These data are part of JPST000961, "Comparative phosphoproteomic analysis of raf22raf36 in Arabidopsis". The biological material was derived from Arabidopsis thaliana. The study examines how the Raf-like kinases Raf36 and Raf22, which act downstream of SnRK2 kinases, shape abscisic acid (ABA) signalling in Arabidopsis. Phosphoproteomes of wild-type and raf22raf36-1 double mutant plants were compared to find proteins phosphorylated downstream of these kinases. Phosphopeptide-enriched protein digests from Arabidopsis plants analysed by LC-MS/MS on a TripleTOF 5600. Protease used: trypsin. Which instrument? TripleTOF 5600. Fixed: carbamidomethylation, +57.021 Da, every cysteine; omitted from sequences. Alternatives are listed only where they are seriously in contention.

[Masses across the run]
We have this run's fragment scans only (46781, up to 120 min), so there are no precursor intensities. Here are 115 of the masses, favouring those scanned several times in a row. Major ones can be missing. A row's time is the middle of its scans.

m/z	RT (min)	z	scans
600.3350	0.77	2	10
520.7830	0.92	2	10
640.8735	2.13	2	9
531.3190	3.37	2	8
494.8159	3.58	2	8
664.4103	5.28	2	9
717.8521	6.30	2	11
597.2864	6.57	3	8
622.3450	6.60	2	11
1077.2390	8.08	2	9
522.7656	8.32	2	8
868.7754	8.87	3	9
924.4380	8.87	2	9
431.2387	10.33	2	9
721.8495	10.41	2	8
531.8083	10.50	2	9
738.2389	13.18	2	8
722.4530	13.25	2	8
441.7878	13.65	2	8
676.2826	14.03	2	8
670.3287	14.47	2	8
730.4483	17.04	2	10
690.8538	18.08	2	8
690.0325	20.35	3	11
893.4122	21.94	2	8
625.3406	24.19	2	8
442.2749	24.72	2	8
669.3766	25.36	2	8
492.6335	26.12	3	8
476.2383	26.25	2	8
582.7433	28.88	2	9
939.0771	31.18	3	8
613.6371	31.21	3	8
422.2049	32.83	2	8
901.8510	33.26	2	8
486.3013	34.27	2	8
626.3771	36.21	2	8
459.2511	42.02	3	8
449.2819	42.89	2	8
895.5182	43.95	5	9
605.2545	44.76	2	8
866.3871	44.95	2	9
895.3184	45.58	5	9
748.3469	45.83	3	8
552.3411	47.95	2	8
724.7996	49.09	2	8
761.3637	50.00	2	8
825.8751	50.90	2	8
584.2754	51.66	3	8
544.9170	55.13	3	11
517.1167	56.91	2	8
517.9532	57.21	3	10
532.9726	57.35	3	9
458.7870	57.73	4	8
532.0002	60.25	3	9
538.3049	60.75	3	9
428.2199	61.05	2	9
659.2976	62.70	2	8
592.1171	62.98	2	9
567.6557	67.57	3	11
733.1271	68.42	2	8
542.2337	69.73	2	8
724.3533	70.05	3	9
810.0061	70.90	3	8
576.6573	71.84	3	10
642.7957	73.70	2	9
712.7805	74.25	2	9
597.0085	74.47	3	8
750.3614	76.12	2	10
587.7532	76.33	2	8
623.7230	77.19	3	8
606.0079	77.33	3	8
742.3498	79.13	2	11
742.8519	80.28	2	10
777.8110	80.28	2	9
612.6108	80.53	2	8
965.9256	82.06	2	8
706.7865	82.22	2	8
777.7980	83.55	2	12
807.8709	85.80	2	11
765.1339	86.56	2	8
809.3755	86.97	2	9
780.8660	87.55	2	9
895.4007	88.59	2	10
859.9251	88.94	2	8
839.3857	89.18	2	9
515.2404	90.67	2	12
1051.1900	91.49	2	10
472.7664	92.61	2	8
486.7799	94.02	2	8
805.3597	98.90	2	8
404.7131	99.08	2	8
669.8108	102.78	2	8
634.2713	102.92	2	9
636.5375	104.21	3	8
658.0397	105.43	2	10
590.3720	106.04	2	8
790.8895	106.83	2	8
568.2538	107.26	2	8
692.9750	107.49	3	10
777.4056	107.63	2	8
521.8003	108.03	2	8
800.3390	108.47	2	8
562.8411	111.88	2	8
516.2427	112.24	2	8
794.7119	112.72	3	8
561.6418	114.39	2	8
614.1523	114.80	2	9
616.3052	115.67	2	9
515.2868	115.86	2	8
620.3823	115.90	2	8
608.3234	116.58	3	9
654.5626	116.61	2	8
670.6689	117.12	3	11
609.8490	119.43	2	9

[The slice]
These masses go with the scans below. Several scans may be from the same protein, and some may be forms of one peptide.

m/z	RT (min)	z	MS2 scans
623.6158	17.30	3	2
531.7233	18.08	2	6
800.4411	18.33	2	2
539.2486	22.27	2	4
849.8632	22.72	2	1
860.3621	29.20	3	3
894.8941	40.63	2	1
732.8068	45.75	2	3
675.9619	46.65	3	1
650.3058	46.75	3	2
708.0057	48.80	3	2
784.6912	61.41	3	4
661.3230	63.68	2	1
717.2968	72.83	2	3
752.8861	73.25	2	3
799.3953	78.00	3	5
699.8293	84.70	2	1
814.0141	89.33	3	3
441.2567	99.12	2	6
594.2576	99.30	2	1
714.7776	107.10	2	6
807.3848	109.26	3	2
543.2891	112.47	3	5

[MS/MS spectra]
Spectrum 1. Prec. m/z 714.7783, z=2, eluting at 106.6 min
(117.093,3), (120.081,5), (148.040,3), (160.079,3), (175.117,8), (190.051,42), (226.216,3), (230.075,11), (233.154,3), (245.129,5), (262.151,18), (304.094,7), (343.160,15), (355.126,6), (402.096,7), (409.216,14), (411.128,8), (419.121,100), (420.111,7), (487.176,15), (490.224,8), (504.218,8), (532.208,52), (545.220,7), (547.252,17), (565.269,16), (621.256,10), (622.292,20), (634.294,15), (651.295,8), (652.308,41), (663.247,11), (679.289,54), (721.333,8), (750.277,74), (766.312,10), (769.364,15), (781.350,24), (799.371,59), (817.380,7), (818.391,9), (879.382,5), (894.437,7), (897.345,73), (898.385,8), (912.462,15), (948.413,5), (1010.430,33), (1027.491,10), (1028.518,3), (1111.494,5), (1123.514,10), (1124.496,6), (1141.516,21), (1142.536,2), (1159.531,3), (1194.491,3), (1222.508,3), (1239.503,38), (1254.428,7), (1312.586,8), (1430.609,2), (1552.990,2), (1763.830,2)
Ions assigned:
- 419.121: b3
- 750.277: y6
- 897.345: y7
- 799.371: y7-H3PO4
- 532.208: b4
- 190.051: b1
- 652.308: y6-H3PO4
- 1239.503: y10
- 1010.430: y8
- 1141.516: y10-H3PO4
- 262.151: y2
- 565.269: y5-H3PO4
- 343.160: int NDL
- 912.462: y8-H3PO4
- 409.216: y3
- 230.075: int ND
- 663.247: y5
- 1027.491: y9-H3PO4
- 766.312: b6
- 175.117: y1
- 490.224: int NDLF
- 304.094: b2
- 402.096: b3-NH3
- 1254.428: b10
- 120.081: F immonium
Peptide: (+42.01)-M(+15.99)NDLFSSS(+79.97)FSR
Estimated probability: 0.65
Competing matches: (+42.01)-M(+15.99)NDLFSS(+79.97)SFSR, 0.35
Same sequence; the site is what is uncertain.

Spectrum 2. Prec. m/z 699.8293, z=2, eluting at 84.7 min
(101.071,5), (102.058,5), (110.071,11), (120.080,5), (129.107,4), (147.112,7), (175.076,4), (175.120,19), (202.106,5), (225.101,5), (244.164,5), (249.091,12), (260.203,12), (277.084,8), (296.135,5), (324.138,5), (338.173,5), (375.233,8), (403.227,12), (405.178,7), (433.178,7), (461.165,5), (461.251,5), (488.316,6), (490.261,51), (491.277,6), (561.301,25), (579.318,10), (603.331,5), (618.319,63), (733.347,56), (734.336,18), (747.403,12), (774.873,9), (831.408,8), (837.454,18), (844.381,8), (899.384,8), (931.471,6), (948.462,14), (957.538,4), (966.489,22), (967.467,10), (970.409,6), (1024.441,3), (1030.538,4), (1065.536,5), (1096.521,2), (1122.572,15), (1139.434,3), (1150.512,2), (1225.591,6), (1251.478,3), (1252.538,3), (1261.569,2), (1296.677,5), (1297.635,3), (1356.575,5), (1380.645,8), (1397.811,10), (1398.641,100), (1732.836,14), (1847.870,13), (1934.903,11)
Ions assigned:
- 1398.641: prec
- 966.489: y8
- 1122.572: y10
- 948.462: y8-H2O
- 249.091: a2
- 277.084: b2
- 405.178: a4
- 147.112: y1
- 433.178: b4
- 488.316: y4
- 1065.536: y9
- 120.080: F immonium
- 603.331: y5
- 1024.441: b9
- 1139.434: b10
- 1252.538: b11
Peptide: M(+15.99)EGVESFDIDIK
Estimated probability: 0.99

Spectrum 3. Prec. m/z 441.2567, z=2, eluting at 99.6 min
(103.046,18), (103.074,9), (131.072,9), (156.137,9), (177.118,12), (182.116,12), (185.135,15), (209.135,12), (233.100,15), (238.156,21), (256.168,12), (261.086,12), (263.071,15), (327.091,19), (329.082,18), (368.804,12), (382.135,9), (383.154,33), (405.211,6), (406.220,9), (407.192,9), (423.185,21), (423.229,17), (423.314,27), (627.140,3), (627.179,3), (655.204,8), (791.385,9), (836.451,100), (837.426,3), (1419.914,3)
Ions assigned: no assignments
Peptide: none found

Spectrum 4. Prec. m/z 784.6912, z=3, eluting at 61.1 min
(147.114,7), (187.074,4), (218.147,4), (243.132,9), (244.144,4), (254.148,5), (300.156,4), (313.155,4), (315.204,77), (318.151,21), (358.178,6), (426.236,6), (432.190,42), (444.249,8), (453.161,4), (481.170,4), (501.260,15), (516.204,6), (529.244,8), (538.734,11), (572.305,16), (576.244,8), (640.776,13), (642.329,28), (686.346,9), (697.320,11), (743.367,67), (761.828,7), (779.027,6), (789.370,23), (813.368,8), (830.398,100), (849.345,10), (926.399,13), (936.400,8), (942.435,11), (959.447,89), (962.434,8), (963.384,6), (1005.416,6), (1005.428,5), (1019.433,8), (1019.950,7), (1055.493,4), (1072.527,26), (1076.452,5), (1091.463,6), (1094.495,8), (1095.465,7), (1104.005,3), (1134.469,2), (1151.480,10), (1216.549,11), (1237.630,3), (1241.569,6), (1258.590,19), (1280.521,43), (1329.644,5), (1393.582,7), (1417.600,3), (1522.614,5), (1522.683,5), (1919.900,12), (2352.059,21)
Ions assigned:
- 959.447: b9
- 697.320: b13²⁺
- 942.435: b9-NH3
- 243.132: b2
- 1094.495: b20-H2O²⁺
- 529.244: y9-NH3²⁺
- 962.434: y17²⁺
- 147.114: y1
- 1393.582: b13
- 779.027: prec-NH3³⁺
- 358.178: y3-NH3
- 1055.493: y19²⁺
Peptide: (+42.01)-SLVSGARDMGFDDNNNNKNNK
Estimated probability: 0.90

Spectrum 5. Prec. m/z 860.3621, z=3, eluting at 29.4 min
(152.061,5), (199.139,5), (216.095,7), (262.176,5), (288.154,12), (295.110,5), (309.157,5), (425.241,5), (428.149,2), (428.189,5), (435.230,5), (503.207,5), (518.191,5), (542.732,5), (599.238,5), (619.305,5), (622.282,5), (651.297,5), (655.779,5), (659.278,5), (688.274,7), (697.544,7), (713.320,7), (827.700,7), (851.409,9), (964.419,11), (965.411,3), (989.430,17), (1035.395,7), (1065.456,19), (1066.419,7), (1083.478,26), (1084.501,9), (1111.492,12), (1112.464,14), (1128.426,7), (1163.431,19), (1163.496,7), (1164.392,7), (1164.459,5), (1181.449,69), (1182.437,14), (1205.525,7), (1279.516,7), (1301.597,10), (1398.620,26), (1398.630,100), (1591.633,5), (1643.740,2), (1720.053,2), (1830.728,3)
Ions assigned:
- 1398.630: y13
- 1181.449: b11
- 1083.478: b11-H3PO4
- 1163.431: b11-H2O
- 989.430: y9
- 288.154: y3
- 1301.597: y12
- 827.700: prec-H3PO4³⁺
- 1035.395: b10-H2O
- 435.230: y4
- 651.297: y12²⁺
Peptide: SASQAENS(+79.97)PTQPPSQSNTDHFPTA
Estimated probability: 0.35
Competing matches: S(+79.97)ASQAENSPTQPPSQSNTDHFPTA, 0.15; SAS(+79.97)QAENSPTQPPSQSNTDHFPTA, 0.05; something else, 0.45
Same sequence; the site is what is uncertain.

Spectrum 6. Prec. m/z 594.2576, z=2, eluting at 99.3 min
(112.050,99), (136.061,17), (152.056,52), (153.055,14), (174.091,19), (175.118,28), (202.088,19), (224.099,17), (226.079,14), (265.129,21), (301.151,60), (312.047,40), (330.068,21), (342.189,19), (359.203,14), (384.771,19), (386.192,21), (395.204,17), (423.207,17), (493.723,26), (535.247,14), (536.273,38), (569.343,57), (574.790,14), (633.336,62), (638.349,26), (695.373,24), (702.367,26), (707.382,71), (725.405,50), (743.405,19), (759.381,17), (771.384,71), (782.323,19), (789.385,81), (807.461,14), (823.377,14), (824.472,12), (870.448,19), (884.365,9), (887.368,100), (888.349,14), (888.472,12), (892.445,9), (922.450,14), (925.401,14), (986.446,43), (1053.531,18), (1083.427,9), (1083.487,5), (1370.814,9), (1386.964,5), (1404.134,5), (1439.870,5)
Ions assigned:
- 887.368: y7
- 789.385: y7-H3PO4
- 633.336: y5
- 301.151: b3
- 569.343: y5-CH4SO
- 986.446: y8
- 175.118: y1
- 493.723: y8²⁺
- 702.367: y6-H3PO4
- 782.323: y6-H2O
- 395.204: y7-H3PO4²⁺
- 423.207: y3
- 359.203: y3-CH4SO
- 823.377: y7-CH4SO
- 888.472: y8-H3PO4
Peptide: NSVSS(+79.97)PIM(+15.99)TR
Estimated probability: 0.95

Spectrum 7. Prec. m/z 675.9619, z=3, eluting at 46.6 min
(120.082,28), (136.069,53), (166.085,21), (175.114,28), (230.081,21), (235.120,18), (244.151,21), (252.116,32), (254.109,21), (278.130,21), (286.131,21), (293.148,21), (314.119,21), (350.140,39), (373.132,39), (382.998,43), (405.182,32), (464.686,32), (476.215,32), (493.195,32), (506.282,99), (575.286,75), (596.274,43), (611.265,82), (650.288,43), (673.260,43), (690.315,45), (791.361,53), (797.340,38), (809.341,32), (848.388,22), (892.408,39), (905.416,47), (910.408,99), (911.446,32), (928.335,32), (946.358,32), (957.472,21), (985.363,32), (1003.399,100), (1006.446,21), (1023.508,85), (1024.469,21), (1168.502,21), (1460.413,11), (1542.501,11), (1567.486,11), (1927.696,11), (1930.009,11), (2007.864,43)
Ions assigned:
- 1003.399: y9
- 506.282: y4
- 910.408: b8
- 1023.508: b9
- 611.265: b5
- 575.286: y5-H3PO4
- 791.361: b7-H2O
- 905.416: y9-H3PO4
- 690.315: y6-H3PO4
- 673.260: y5
- 892.408: b8-H2O
- 985.363: y9-H2O
- 405.182: b7²⁺
- 464.686: y8-H2O²⁺
- 493.195: y9-H2O²⁺
- 809.341: b15²⁺
- 946.358: y8
- 120.082: F immonium
- 848.388: y8-H3PO4
- 1006.446: b9-NH3
- 235.120: int HP
Peptide: FNHPDPTTIGGTDS(+79.97)PSFR
Estimated probability: 0.98

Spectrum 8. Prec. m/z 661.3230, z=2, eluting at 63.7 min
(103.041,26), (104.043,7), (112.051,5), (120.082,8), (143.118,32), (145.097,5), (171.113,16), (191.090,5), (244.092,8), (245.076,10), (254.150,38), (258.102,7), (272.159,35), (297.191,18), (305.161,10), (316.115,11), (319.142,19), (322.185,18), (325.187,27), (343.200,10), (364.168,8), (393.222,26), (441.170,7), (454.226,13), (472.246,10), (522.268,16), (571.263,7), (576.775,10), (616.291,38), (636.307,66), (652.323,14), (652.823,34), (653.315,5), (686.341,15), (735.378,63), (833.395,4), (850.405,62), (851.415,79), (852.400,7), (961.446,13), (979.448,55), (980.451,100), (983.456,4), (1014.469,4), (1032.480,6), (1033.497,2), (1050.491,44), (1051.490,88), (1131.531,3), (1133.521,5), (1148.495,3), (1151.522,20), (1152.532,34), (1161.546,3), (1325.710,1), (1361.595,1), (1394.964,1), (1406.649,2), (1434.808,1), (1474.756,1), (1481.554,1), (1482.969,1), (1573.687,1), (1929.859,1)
Ions assigned:
- 636.307: y5
- 735.378: y6
- 850.405: y7
- 979.448: y8
- 1050.491: y9
- 254.150: b3-H2O
- 272.159: b3
- 143.118: a2
- 325.187: b4-H2O
- 393.222: y3
- 1151.522: y10
- 322.185: y2
- 171.113: b2
- 522.268: y4
- 686.341: b7
- 652.323: prec-H2O²⁺
- 961.446: y8-H2O
- 454.226: b5-H2O
- 316.115: int AED
- 472.246: b5
- 245.076: int ED
- 343.200: b4
- 305.161: y2-NH3
- 244.092: int NE
- 120.082: F immonium
- 1032.480: y9-H2O
- 1133.521: y10-H2O
- 833.395: y7-NH3
Peptide: GLTAEDVNEAFR
Estimated probability: 0.99

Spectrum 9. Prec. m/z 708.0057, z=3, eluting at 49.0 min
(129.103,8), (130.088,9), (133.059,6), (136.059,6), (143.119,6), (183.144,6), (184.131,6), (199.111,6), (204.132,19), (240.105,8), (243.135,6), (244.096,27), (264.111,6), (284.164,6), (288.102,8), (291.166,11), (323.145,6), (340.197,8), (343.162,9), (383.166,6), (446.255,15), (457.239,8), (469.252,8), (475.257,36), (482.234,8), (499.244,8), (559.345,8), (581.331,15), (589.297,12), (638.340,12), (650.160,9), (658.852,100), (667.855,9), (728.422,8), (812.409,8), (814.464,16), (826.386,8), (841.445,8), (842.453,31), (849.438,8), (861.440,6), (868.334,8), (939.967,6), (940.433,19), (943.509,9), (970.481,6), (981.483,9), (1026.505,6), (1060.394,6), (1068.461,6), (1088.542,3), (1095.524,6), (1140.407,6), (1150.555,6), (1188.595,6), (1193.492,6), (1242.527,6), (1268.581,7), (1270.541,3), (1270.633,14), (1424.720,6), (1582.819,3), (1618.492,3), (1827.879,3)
Ions assigned:
- 244.096: b2
- 204.132: y2
- 446.255: y4
- 1270.633: y11
- 130.088: y1-NH3
- 343.162: b3
- 943.509: y8
- 129.103: y1-H2O
- 482.234: b5-NH3
- 499.244: b5
- 559.345: y5
- 841.445: y16-H3PO4²⁺
- 939.967: y17²⁺
- 1424.720: y13-H3PO4
Peptide: DQVGVTAT(+79.97)PETQQQIELGK
Estimated probability: 0.80
Competing matches: DQVGVTATPET(+79.97)QQQIELGK, 0.10; something else, 0.10
Same sequence; the site is what is uncertain.

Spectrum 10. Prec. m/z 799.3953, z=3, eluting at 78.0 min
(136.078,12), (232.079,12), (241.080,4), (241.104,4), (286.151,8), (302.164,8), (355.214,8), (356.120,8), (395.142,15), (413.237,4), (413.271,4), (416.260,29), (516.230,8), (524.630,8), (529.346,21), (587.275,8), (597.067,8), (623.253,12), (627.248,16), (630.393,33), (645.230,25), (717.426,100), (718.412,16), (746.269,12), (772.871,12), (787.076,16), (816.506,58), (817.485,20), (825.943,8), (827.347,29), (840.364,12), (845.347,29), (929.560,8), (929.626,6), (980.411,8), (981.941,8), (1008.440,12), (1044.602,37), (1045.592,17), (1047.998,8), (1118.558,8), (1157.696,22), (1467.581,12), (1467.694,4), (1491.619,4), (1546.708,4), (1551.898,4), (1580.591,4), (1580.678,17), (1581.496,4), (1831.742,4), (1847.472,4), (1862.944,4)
Ions assigned:
- 717.426: y6
- 816.506: y7
- 1044.602: y9
- 630.393: y5
- 416.260: y3
- 827.347: b8-H2O
- 845.347: b8
- 645.230: b6
- 1157.696: y10
- 529.346: y4
- 1580.678: b14
- 1467.581: b13
- 136.078: Y immonium
- 746.269: b7
- 929.560: y8
- 286.151: y2-NH3
- 825.943: y14²⁺
- 1862.944: y16-H2O
Peptide: AEEDAETVYACIDLVSTIIQR
Estimated probability: 0.99

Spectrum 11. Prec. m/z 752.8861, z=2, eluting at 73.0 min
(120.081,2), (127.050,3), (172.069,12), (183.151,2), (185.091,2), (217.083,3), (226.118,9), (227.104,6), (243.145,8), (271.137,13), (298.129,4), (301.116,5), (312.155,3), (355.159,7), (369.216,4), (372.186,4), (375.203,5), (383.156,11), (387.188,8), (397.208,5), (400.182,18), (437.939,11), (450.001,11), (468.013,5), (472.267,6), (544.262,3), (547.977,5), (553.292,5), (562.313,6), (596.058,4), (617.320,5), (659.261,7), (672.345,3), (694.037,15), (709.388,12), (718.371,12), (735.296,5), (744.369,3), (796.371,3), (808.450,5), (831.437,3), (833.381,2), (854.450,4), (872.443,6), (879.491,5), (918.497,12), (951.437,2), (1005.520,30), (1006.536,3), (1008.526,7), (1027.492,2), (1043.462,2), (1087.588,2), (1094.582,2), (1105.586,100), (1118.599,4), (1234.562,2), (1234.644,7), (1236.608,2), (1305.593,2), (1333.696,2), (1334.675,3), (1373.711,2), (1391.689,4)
Ions assigned:
- 1105.586: y10
- 400.182: b4
- 271.137: b3
- 709.388: y6
- 172.069: b2
- 383.156: b4-NH3
- 243.145: a3
- 1234.644: y11
- 1008.526: y9
- 562.313: y5
- 553.292: y10²⁺
- 879.491: y8
- 397.208: int PEAV
- 808.450: y7
- 372.186: a4
- 744.369: prec-NH3²⁺
- 796.371: b8
- 1087.588: y10-H2O
- 120.081: F immonium
- 1333.696: y12
Peptide: GNVEPEAVFQTVSK
Estimated probability: 0.99
Probably co-isolated: IGSEISSLTLEEAR, 2+, precursor 752.89. Ions: y5 617.320, y6 718.371, y9 1005.520, y10 1118.599, y12 1334.675, y13 1391.689

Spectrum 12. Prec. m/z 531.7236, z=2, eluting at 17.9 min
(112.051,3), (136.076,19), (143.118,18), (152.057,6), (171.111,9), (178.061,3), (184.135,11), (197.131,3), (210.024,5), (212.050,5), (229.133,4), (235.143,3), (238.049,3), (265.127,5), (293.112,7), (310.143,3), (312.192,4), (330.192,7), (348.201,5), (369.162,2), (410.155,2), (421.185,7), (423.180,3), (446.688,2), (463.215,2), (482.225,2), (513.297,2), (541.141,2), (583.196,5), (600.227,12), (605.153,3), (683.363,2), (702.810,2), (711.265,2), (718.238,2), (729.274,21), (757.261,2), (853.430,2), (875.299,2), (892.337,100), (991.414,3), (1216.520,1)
Ions assigned: no assignments
Peptide: no reliable match

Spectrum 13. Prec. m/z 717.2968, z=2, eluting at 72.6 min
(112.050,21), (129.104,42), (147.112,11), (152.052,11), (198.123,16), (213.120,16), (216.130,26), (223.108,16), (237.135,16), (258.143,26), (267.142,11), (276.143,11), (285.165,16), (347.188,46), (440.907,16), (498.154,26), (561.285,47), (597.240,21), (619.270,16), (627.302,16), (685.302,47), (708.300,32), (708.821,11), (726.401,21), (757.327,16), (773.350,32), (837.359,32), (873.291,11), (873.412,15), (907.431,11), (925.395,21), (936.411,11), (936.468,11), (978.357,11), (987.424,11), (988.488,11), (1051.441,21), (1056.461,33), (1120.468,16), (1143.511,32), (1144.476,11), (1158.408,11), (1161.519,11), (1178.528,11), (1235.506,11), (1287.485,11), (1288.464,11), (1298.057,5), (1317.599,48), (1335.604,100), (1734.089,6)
Ions assigned:
- 561.285: y5
- 347.188: y3
- 708.300: prec-H2O²⁺
- 837.359: y7
- 216.130: b2
- 258.143: y2-H2O
- 498.154: b4
- 1051.441: y9
- 198.123: b2-H2O
- 1120.468: y10-H3PO4
- 147.112: y1
- 873.291: b7
- 936.411: y8
- 1158.408: b10
- 1287.485: b11
- 1288.464: y11-NH3
Peptide: KSS(+79.97)DVEM(+15.99)VDAEK
Estimated probability: 0.90
Competing matches: KS(+79.97)SDVEM(+15.99)VDAEK, 0.05
Same sequence; the site is what is uncertain.

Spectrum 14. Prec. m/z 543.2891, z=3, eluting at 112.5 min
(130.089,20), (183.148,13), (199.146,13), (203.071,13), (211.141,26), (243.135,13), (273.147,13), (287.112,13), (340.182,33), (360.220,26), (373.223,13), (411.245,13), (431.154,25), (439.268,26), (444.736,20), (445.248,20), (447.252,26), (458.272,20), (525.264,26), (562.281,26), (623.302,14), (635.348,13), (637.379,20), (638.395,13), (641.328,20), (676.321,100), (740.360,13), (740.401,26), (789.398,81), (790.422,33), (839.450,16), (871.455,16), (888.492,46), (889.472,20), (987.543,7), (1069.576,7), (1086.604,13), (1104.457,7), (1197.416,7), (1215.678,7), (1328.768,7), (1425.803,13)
Ions assigned:
- 676.321: y7
- 789.398: y8
- 888.492: y9
- 211.141: int PL
- 360.220: y4
- 447.252: y5
- 562.281: y6
- 444.736: y9²⁺
- 839.450: b8
- 871.455: y9-NH3
- 623.302: b6-H2O
- 183.148: int PL-CO
- 243.135: int LE
- 1086.604: y11
- 1425.803: y14
- 1328.768: y13
- 987.543: y10
- 1069.576: y11-NH3
- 1215.678: y12
Peptide: DSPLEVVVLNDSGGVK
Estimated probability: 0.99

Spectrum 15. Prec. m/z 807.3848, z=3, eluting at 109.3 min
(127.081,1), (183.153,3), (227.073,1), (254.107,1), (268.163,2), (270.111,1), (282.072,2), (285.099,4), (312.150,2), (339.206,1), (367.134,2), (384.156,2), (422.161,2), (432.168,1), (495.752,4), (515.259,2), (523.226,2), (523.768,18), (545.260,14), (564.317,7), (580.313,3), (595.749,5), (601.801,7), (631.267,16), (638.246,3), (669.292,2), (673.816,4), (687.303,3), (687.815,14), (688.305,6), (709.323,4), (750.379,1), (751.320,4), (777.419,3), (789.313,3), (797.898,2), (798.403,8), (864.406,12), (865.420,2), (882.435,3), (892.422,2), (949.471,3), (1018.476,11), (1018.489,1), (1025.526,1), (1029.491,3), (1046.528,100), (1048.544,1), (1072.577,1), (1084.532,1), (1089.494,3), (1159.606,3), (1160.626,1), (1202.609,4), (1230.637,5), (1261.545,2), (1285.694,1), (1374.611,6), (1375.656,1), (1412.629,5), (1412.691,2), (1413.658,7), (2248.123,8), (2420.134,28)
Ions assigned:
- 1046.528: b10
- 2420.134: prec
- 631.267: y10²⁺
- 687.815: y11²⁺
- 864.406: b15²⁺
- 1374.611: y11
- 1159.606: b11
- 1029.491: b10-NH3
- 949.471: b17²⁺
- 523.226: y4
- 1261.545: y10
Peptide: ITM(+15.99)QILGSEGLKQT(+79.97)MLGNM(+15.99)DK
Estimated probability: 0.55
Competing matches: ITM(+15.99)QILGSEGLKQT(+79.97)M(+15.99)LGNMDK, 0.05; something else, 0.40
Same sequence; the site is what is uncertain.

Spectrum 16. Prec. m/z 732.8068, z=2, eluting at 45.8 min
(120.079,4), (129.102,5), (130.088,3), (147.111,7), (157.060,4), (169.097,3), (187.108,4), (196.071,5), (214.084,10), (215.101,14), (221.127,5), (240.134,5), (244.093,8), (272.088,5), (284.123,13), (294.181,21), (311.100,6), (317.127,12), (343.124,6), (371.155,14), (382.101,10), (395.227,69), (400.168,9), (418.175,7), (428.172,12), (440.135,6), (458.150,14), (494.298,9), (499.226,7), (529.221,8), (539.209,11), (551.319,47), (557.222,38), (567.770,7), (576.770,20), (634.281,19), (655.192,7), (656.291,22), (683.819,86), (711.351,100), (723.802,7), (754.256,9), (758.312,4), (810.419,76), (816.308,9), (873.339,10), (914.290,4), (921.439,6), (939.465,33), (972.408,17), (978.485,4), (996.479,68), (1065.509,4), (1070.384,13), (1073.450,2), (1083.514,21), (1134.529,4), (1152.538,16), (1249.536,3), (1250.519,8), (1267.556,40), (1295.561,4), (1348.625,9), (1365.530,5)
Ions assigned:
- 711.351: y6
- 683.819: prec-H3PO4²⁺
- 810.419: y7
- 395.227: y3
- 996.479: y9
- 551.319: y5
- 1267.556: y12-H3PO4
- 557.222: b6-H3PO4
- 939.465: y8
- 656.291: b7-H3PO4
- 1083.514: y10
- 294.181: y2
- 576.770: y11-H3PO4²⁺
- 634.281: y12-H3PO4²⁺
- 972.408: b10-H3PO4
- 1152.538: y11-H3PO4
- 371.155: b4-H3PO4
- 215.101: b2
- 284.123: b3-H3PO4
- 1070.384: b10
- 428.172: b5-H3PO4
- 317.127: int VCG
- 873.339: b9-H3PO4
- 382.101: b3
- 754.256: b7
- 494.298: y4
- 816.308: b8-H3PO4
- 1250.519: y11
- 723.802: prec-H2O²⁺
- 147.111: y1
- 418.175: int CGVT
- 655.192: b6
- 921.439: y8-H2O
- 1365.530: y12
- 129.102: y1-H2O
- 914.290: b8
- 978.485: y9-H2O
- 1065.509: y10-H2O
- 120.079: F immonium
- 187.108: a2
- 130.088: y1-NH3
- 1073.450: b11-H3PO4
Peptide: VDS(+79.97)SGEVCGVTFK
Estimated probability: 0.99

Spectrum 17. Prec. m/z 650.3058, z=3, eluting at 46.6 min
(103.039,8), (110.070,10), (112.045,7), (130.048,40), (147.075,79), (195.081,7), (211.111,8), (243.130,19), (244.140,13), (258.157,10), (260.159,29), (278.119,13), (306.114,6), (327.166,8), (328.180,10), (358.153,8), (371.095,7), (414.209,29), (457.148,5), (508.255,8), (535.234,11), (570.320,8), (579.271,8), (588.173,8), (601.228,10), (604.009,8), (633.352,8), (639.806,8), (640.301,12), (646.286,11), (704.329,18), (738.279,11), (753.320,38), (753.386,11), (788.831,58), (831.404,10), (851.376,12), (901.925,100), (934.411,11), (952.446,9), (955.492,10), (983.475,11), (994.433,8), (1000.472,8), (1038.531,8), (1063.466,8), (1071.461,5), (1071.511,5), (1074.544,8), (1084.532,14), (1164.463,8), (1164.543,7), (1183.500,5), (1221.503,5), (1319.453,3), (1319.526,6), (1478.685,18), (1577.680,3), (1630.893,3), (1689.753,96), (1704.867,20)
Ions assigned:
- 901.925: b16²⁺
- 1689.753: b15
- 147.075: y1
- 788.831: b14²⁺
- 130.048: y1-NH3
- 753.320: b13²⁺
- 414.209: b4-H3PO4
- 260.159: y2
- 1704.867: b16-H3PO4
- 243.130: y2-NH3
- 704.329: b13-H3PO4²⁺
- 1478.685: b14-H3PO4
- 1084.532: b10-H3PO4
- 244.140: int RS
- 640.301: b6-H3PO4
- 851.376: b7
- 753.386: b7-H3PO4
- 738.279: b6
- 934.411: b8-H2O
- 983.475: b9-H3PO4
- 258.157: b2
- 110.070: H immonium
- 639.806: b12-H3PO4²⁺
- 1063.466: b9-H2O
Peptide: TRSS(+79.97)PELTETHGEALLQ
Estimated probability: 0.75
Competing matches: TRS(+79.97)SPELTETHGEALLQ, 0.20
Same sequence; the site is what is uncertain.

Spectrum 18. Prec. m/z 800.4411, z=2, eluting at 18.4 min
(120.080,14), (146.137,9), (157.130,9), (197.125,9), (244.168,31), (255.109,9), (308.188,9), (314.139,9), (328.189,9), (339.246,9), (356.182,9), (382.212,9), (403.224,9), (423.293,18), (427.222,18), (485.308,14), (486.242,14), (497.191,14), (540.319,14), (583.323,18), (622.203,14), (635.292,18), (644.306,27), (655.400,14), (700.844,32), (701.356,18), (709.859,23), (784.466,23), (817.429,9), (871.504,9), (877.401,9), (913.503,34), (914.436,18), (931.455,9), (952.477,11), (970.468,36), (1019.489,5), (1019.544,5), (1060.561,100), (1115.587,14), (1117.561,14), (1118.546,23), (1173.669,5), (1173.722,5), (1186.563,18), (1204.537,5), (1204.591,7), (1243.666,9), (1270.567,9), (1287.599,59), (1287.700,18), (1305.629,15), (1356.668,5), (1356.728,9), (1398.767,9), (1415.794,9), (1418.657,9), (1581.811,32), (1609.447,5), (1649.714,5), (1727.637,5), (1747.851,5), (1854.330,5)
Ions assigned:
- 1060.561: y9
- 913.503: y8
- 244.168: y2
- 784.466: y7
- 1287.700: y11
- 427.222: b4
- 120.080: F immonium
- 485.308: y4
- 540.319: b5
- 1115.587: b10
- 157.130: a2
- 1243.666: b11
- 1356.728: b12
- 1173.669: y10
Peptide: AIQNLFEEGIQLPK
Estimated probability: 0.99

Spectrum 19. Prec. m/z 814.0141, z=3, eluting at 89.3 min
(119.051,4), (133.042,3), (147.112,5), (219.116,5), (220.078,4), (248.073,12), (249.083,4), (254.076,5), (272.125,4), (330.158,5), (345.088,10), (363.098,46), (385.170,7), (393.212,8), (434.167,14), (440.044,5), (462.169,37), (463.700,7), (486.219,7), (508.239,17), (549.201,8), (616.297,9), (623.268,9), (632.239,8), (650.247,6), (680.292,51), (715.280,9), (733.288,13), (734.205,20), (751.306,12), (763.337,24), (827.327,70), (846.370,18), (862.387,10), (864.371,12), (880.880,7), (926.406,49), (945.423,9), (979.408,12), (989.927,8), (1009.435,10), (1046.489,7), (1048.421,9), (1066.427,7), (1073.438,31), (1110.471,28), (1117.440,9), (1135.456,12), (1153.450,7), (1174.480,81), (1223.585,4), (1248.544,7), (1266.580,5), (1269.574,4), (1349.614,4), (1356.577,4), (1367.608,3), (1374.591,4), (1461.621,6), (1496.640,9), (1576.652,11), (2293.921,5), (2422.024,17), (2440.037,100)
Ions assigned:
- 2440.037: prec
- 1174.480: y10
- 680.292: y6
- 363.098: b3
- 462.169: b4
- 1073.438: y9
- 846.370: b8-H2O
- 508.239: y4
- 434.167: a4
- 733.288: b7-H2O
- 751.306: b7
- 248.073: b2
- 864.371: b8
- 1135.456: b11-H2O
- 979.408: b9
- 1576.652: y14
- 1009.435: y9-CH4SO
- 345.088: b3-H2O
- 623.268: y5
- 616.297: y6-CH4SO
- 1048.421: b10-H2O
- 549.201: b5
- 632.239: b6-H2O
- 393.212: y3
- 989.927: y18²⁺
- 1248.544: b12-H2O
- 1066.427: b10
- 1153.450: b11
- 650.247: b6
- 1461.621: y13
- 147.112: y1
- 2293.921: b21
- 1374.591: y12
- 1356.577: y12-H2O
- 1349.614: b13-H2O
- 220.078: a2
- 1269.574: y11-H2O
- 1367.608: b13
- 133.042: a1
Peptide: CSDVSTTIDSSLTMVM(+31.99)GDDM(+15.99)VK
Estimated probability: 0.45
Competing matches: CSDVSTTIDSSLTM(+31.99)VMGDDM(+15.99)VK, 0.45
Same sequence; the site is what is uncertain.

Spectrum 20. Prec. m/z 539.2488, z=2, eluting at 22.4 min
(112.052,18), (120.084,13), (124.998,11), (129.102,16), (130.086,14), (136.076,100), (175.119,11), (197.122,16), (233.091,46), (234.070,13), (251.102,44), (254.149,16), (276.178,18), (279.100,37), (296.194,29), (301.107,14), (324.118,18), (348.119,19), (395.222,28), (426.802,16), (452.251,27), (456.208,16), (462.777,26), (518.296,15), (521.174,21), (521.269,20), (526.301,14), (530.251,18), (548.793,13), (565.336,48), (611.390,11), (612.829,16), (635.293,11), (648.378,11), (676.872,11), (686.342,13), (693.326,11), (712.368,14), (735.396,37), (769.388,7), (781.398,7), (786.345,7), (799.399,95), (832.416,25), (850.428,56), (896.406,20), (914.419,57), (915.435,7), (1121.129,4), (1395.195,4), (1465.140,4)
Ions assigned:
- 136.076: Y immonium
- 799.399: y7
- 914.419: y8
- 850.428: y8-CH4SO
- 565.336: y5
- 251.102: a2
- 279.100: b2
- 395.222: y3
- 452.251: y4
- 896.406: y8-H2O
- 348.119: b3-H2O
- 530.251: prec-H2O²⁺
- 129.102: y1-H2O
- 130.086: y1-NH3
- 712.368: y6
- 781.398: y7-H2O
Peptide: YDSM(+15.99)LGTFK
Estimated probability: 0.99

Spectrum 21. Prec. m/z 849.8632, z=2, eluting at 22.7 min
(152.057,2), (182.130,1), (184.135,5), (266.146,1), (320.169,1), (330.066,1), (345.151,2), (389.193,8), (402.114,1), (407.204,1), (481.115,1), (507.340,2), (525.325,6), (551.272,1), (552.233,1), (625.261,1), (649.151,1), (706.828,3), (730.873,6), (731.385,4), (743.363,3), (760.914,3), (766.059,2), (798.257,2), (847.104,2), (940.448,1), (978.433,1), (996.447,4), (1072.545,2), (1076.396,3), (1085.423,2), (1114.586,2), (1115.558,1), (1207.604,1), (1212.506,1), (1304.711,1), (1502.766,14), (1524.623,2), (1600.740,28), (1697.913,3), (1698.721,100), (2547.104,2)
Ions assigned:
- 1698.721: prec
- 389.193: b3-H3PO4
- 525.325: y4
- 1114.586: y9-H3PO4
- 1524.623: b11
- 320.169: b2
Peptide: RYS(+79.97)PPYYS(+79.97)PPRR
Estimated probability: 0.65
Competing matches: RYSPPYY(+79.97)S(+79.97)PPRR, 0.15; RYSPPY(+79.97)YS(+79.97)PPRR, 0.05; something else, 0.15
Same sequence; the site is what is uncertain.

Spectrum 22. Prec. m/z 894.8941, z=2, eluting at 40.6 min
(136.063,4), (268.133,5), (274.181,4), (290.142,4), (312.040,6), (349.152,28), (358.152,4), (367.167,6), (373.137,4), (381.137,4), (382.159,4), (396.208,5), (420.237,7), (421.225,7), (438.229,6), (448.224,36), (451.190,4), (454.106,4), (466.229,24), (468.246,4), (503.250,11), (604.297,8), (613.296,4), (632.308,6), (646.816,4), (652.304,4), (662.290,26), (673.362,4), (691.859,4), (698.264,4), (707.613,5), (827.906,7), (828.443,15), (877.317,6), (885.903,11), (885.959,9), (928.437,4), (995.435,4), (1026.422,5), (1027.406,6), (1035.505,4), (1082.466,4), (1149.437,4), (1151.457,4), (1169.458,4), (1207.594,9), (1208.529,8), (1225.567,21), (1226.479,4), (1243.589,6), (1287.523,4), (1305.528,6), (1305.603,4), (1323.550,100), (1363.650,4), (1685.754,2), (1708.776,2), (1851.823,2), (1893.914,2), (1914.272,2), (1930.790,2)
Ions assigned:
- 1323.550: y12
- 448.224: b5-H2O
- 349.152: b4-H2O
- 662.290: y12²⁺
- 466.229: b5
- 1225.567: y12-H3PO4
- 828.443: y7
- 885.903: prec-H2O²⁺
- 503.250: y4
- 1208.529: y11-H2O
- 367.167: b4
- 632.308: y5
- 1305.528: y12-H2O
- 613.296: y12-H3PO4²⁺
- 290.142: y2
- 995.435: y8
- 1082.466: y9
- 1151.457: y10-H2O
Peptide: (-17.03)-QPASVPGSSS(+79.97)PVENVDR
Estimated probability: 0.85
Competing matches: something else, 0.15

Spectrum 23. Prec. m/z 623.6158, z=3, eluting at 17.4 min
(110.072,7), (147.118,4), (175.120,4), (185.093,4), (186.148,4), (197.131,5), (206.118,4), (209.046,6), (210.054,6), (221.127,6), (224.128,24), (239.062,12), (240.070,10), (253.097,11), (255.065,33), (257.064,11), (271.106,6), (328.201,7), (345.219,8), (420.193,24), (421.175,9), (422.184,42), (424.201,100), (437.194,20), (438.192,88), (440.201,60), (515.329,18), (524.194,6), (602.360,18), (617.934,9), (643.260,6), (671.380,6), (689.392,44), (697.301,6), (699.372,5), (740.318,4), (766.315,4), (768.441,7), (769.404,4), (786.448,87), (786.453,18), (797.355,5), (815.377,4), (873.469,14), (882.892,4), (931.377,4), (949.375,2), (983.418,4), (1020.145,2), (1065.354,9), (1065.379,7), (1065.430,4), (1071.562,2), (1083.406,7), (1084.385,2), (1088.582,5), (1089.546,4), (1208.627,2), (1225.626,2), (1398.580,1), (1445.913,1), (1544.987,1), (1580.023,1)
Ions assigned:
- 786.448: y8
- 689.392: y7
- 515.329: y5
- 602.360: y6
- 873.469: y9
- 617.934: prec-NH3³⁺
- 345.219: y3
- 110.072: H immonium
- 328.201: y3-NH3
- 768.441: y8-H2O
- 1083.406: b9
- 1065.379: b9-H2O
- 271.106: b3-H3PO4
- 671.380: y7-H2O
- 1088.582: y11
- 175.120: y1
- 1071.562: y11-NH3
- 1225.626: y12
Peptide: NS(+79.97)SFQHNTSPSSGIGIR
Estimated probability: 0.60
Competing matches: NSS(+79.97)FQHNTSPSSGIGIR, 0.40
Same sequence; the site is what is uncertain.

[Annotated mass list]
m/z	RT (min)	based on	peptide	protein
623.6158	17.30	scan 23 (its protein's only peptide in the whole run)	NS(+79.97)SFQHNTSPSSGIGIR (site uncertain)	Proline-rich cell wall protein-like (Q8LG11) (rests on one peptide)
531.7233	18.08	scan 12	not assigned	-
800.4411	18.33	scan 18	AIQNLFEEGIQLPK	LOX2
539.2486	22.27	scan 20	YDSM(+15.99)LGTFK	GAPB
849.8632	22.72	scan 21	RYS(+79.97)PPYYS(+79.97)PPRR (site uncertain)	SCL30
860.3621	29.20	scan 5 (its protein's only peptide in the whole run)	SASQAENS(+79.97)PTQPPSQSNTDHFPTA (only a guess)	RING/FYVE/PHD zinc finger superfamily protein (Q9C6P8), if the peptide is right (rests on one peptide)
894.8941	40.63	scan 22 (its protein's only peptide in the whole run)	(-17.03)-QPASVPGSSS(+79.97)PVENVDR	PRP40B (rests on one peptide)
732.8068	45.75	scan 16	VDS(+79.97)SGEVCGVTFK	Aluminum induced protein with YGL and LRDR motifs (Q9LIL3)
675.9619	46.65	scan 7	FNHPDPTTIGGTDS(+79.97)PSFR	hypothetical protein (A0A7G2EW72)
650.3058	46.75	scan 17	TRSS(+79.97)PELTETHGEALLQ (site uncertain)	F15G16.80
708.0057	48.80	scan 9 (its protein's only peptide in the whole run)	DQVGVTAT(+79.97)PETQQQIELGK (site uncertain)	At2g04865 (rests on one peptide)
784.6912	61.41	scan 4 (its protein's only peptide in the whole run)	(+42.01)-SLVSGARDMGFDDNNNNKNNK	GDI1 (rests on one peptide)
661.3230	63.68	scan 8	GLTAEDVNEAFR	GAPB
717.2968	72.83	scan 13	KSS(+79.97)DVEM(+15.99)VDAEK (site uncertain)	NUCL1
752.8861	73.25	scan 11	GNVEPEAVFQTVSK	CCH
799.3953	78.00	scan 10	AEEDAETVYACIDLVSTIIQR	Similarity to ribosomal protein 30S subunit (Q9FLV3)
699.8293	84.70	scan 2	M(+15.99)EGVESFDIDIK	CCH
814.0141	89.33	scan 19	CSDVSTTIDSSLTMVM(+31.99)GDDM(+15.99)VK (site uncertain)	GAPB
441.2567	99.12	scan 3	not assigned	-
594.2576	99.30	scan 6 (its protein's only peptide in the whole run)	NSVSS(+79.97)PIM(+15.99)TR	ABCB1 (rests on one peptide)
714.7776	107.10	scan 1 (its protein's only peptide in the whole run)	(+42.01)-M(+15.99)NDLFSSS(+79.97)FSR (site uncertain)	SYP121 (rests on one peptide)
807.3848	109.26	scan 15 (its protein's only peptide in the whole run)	ITM(+15.99)QILGSEGLKQT(+79.97)MLGNM(+15.99)DK (uncertain)	hypothetical protein (A0A7G2E9V7), if the peptide is right (rests on one peptide)
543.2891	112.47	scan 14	DSPLEVVVLNDSGGVK	GAPB

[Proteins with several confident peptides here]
- Scans 2 and 11: 2 peptides of Copper transport protein CCH (CCH, O82089). These scans cover residues 27-38 and 46-59 of its 121 residues.
- Scans 8, 14, 19 and 20: 4 peptides of Glyceraldehyde-3-phosphate dehydrogenase GAPB, chloroplastic (GAPB, P25857). These scans cover residues 105-120, 128-136, 335-346 and 371-392 of its 447 residues.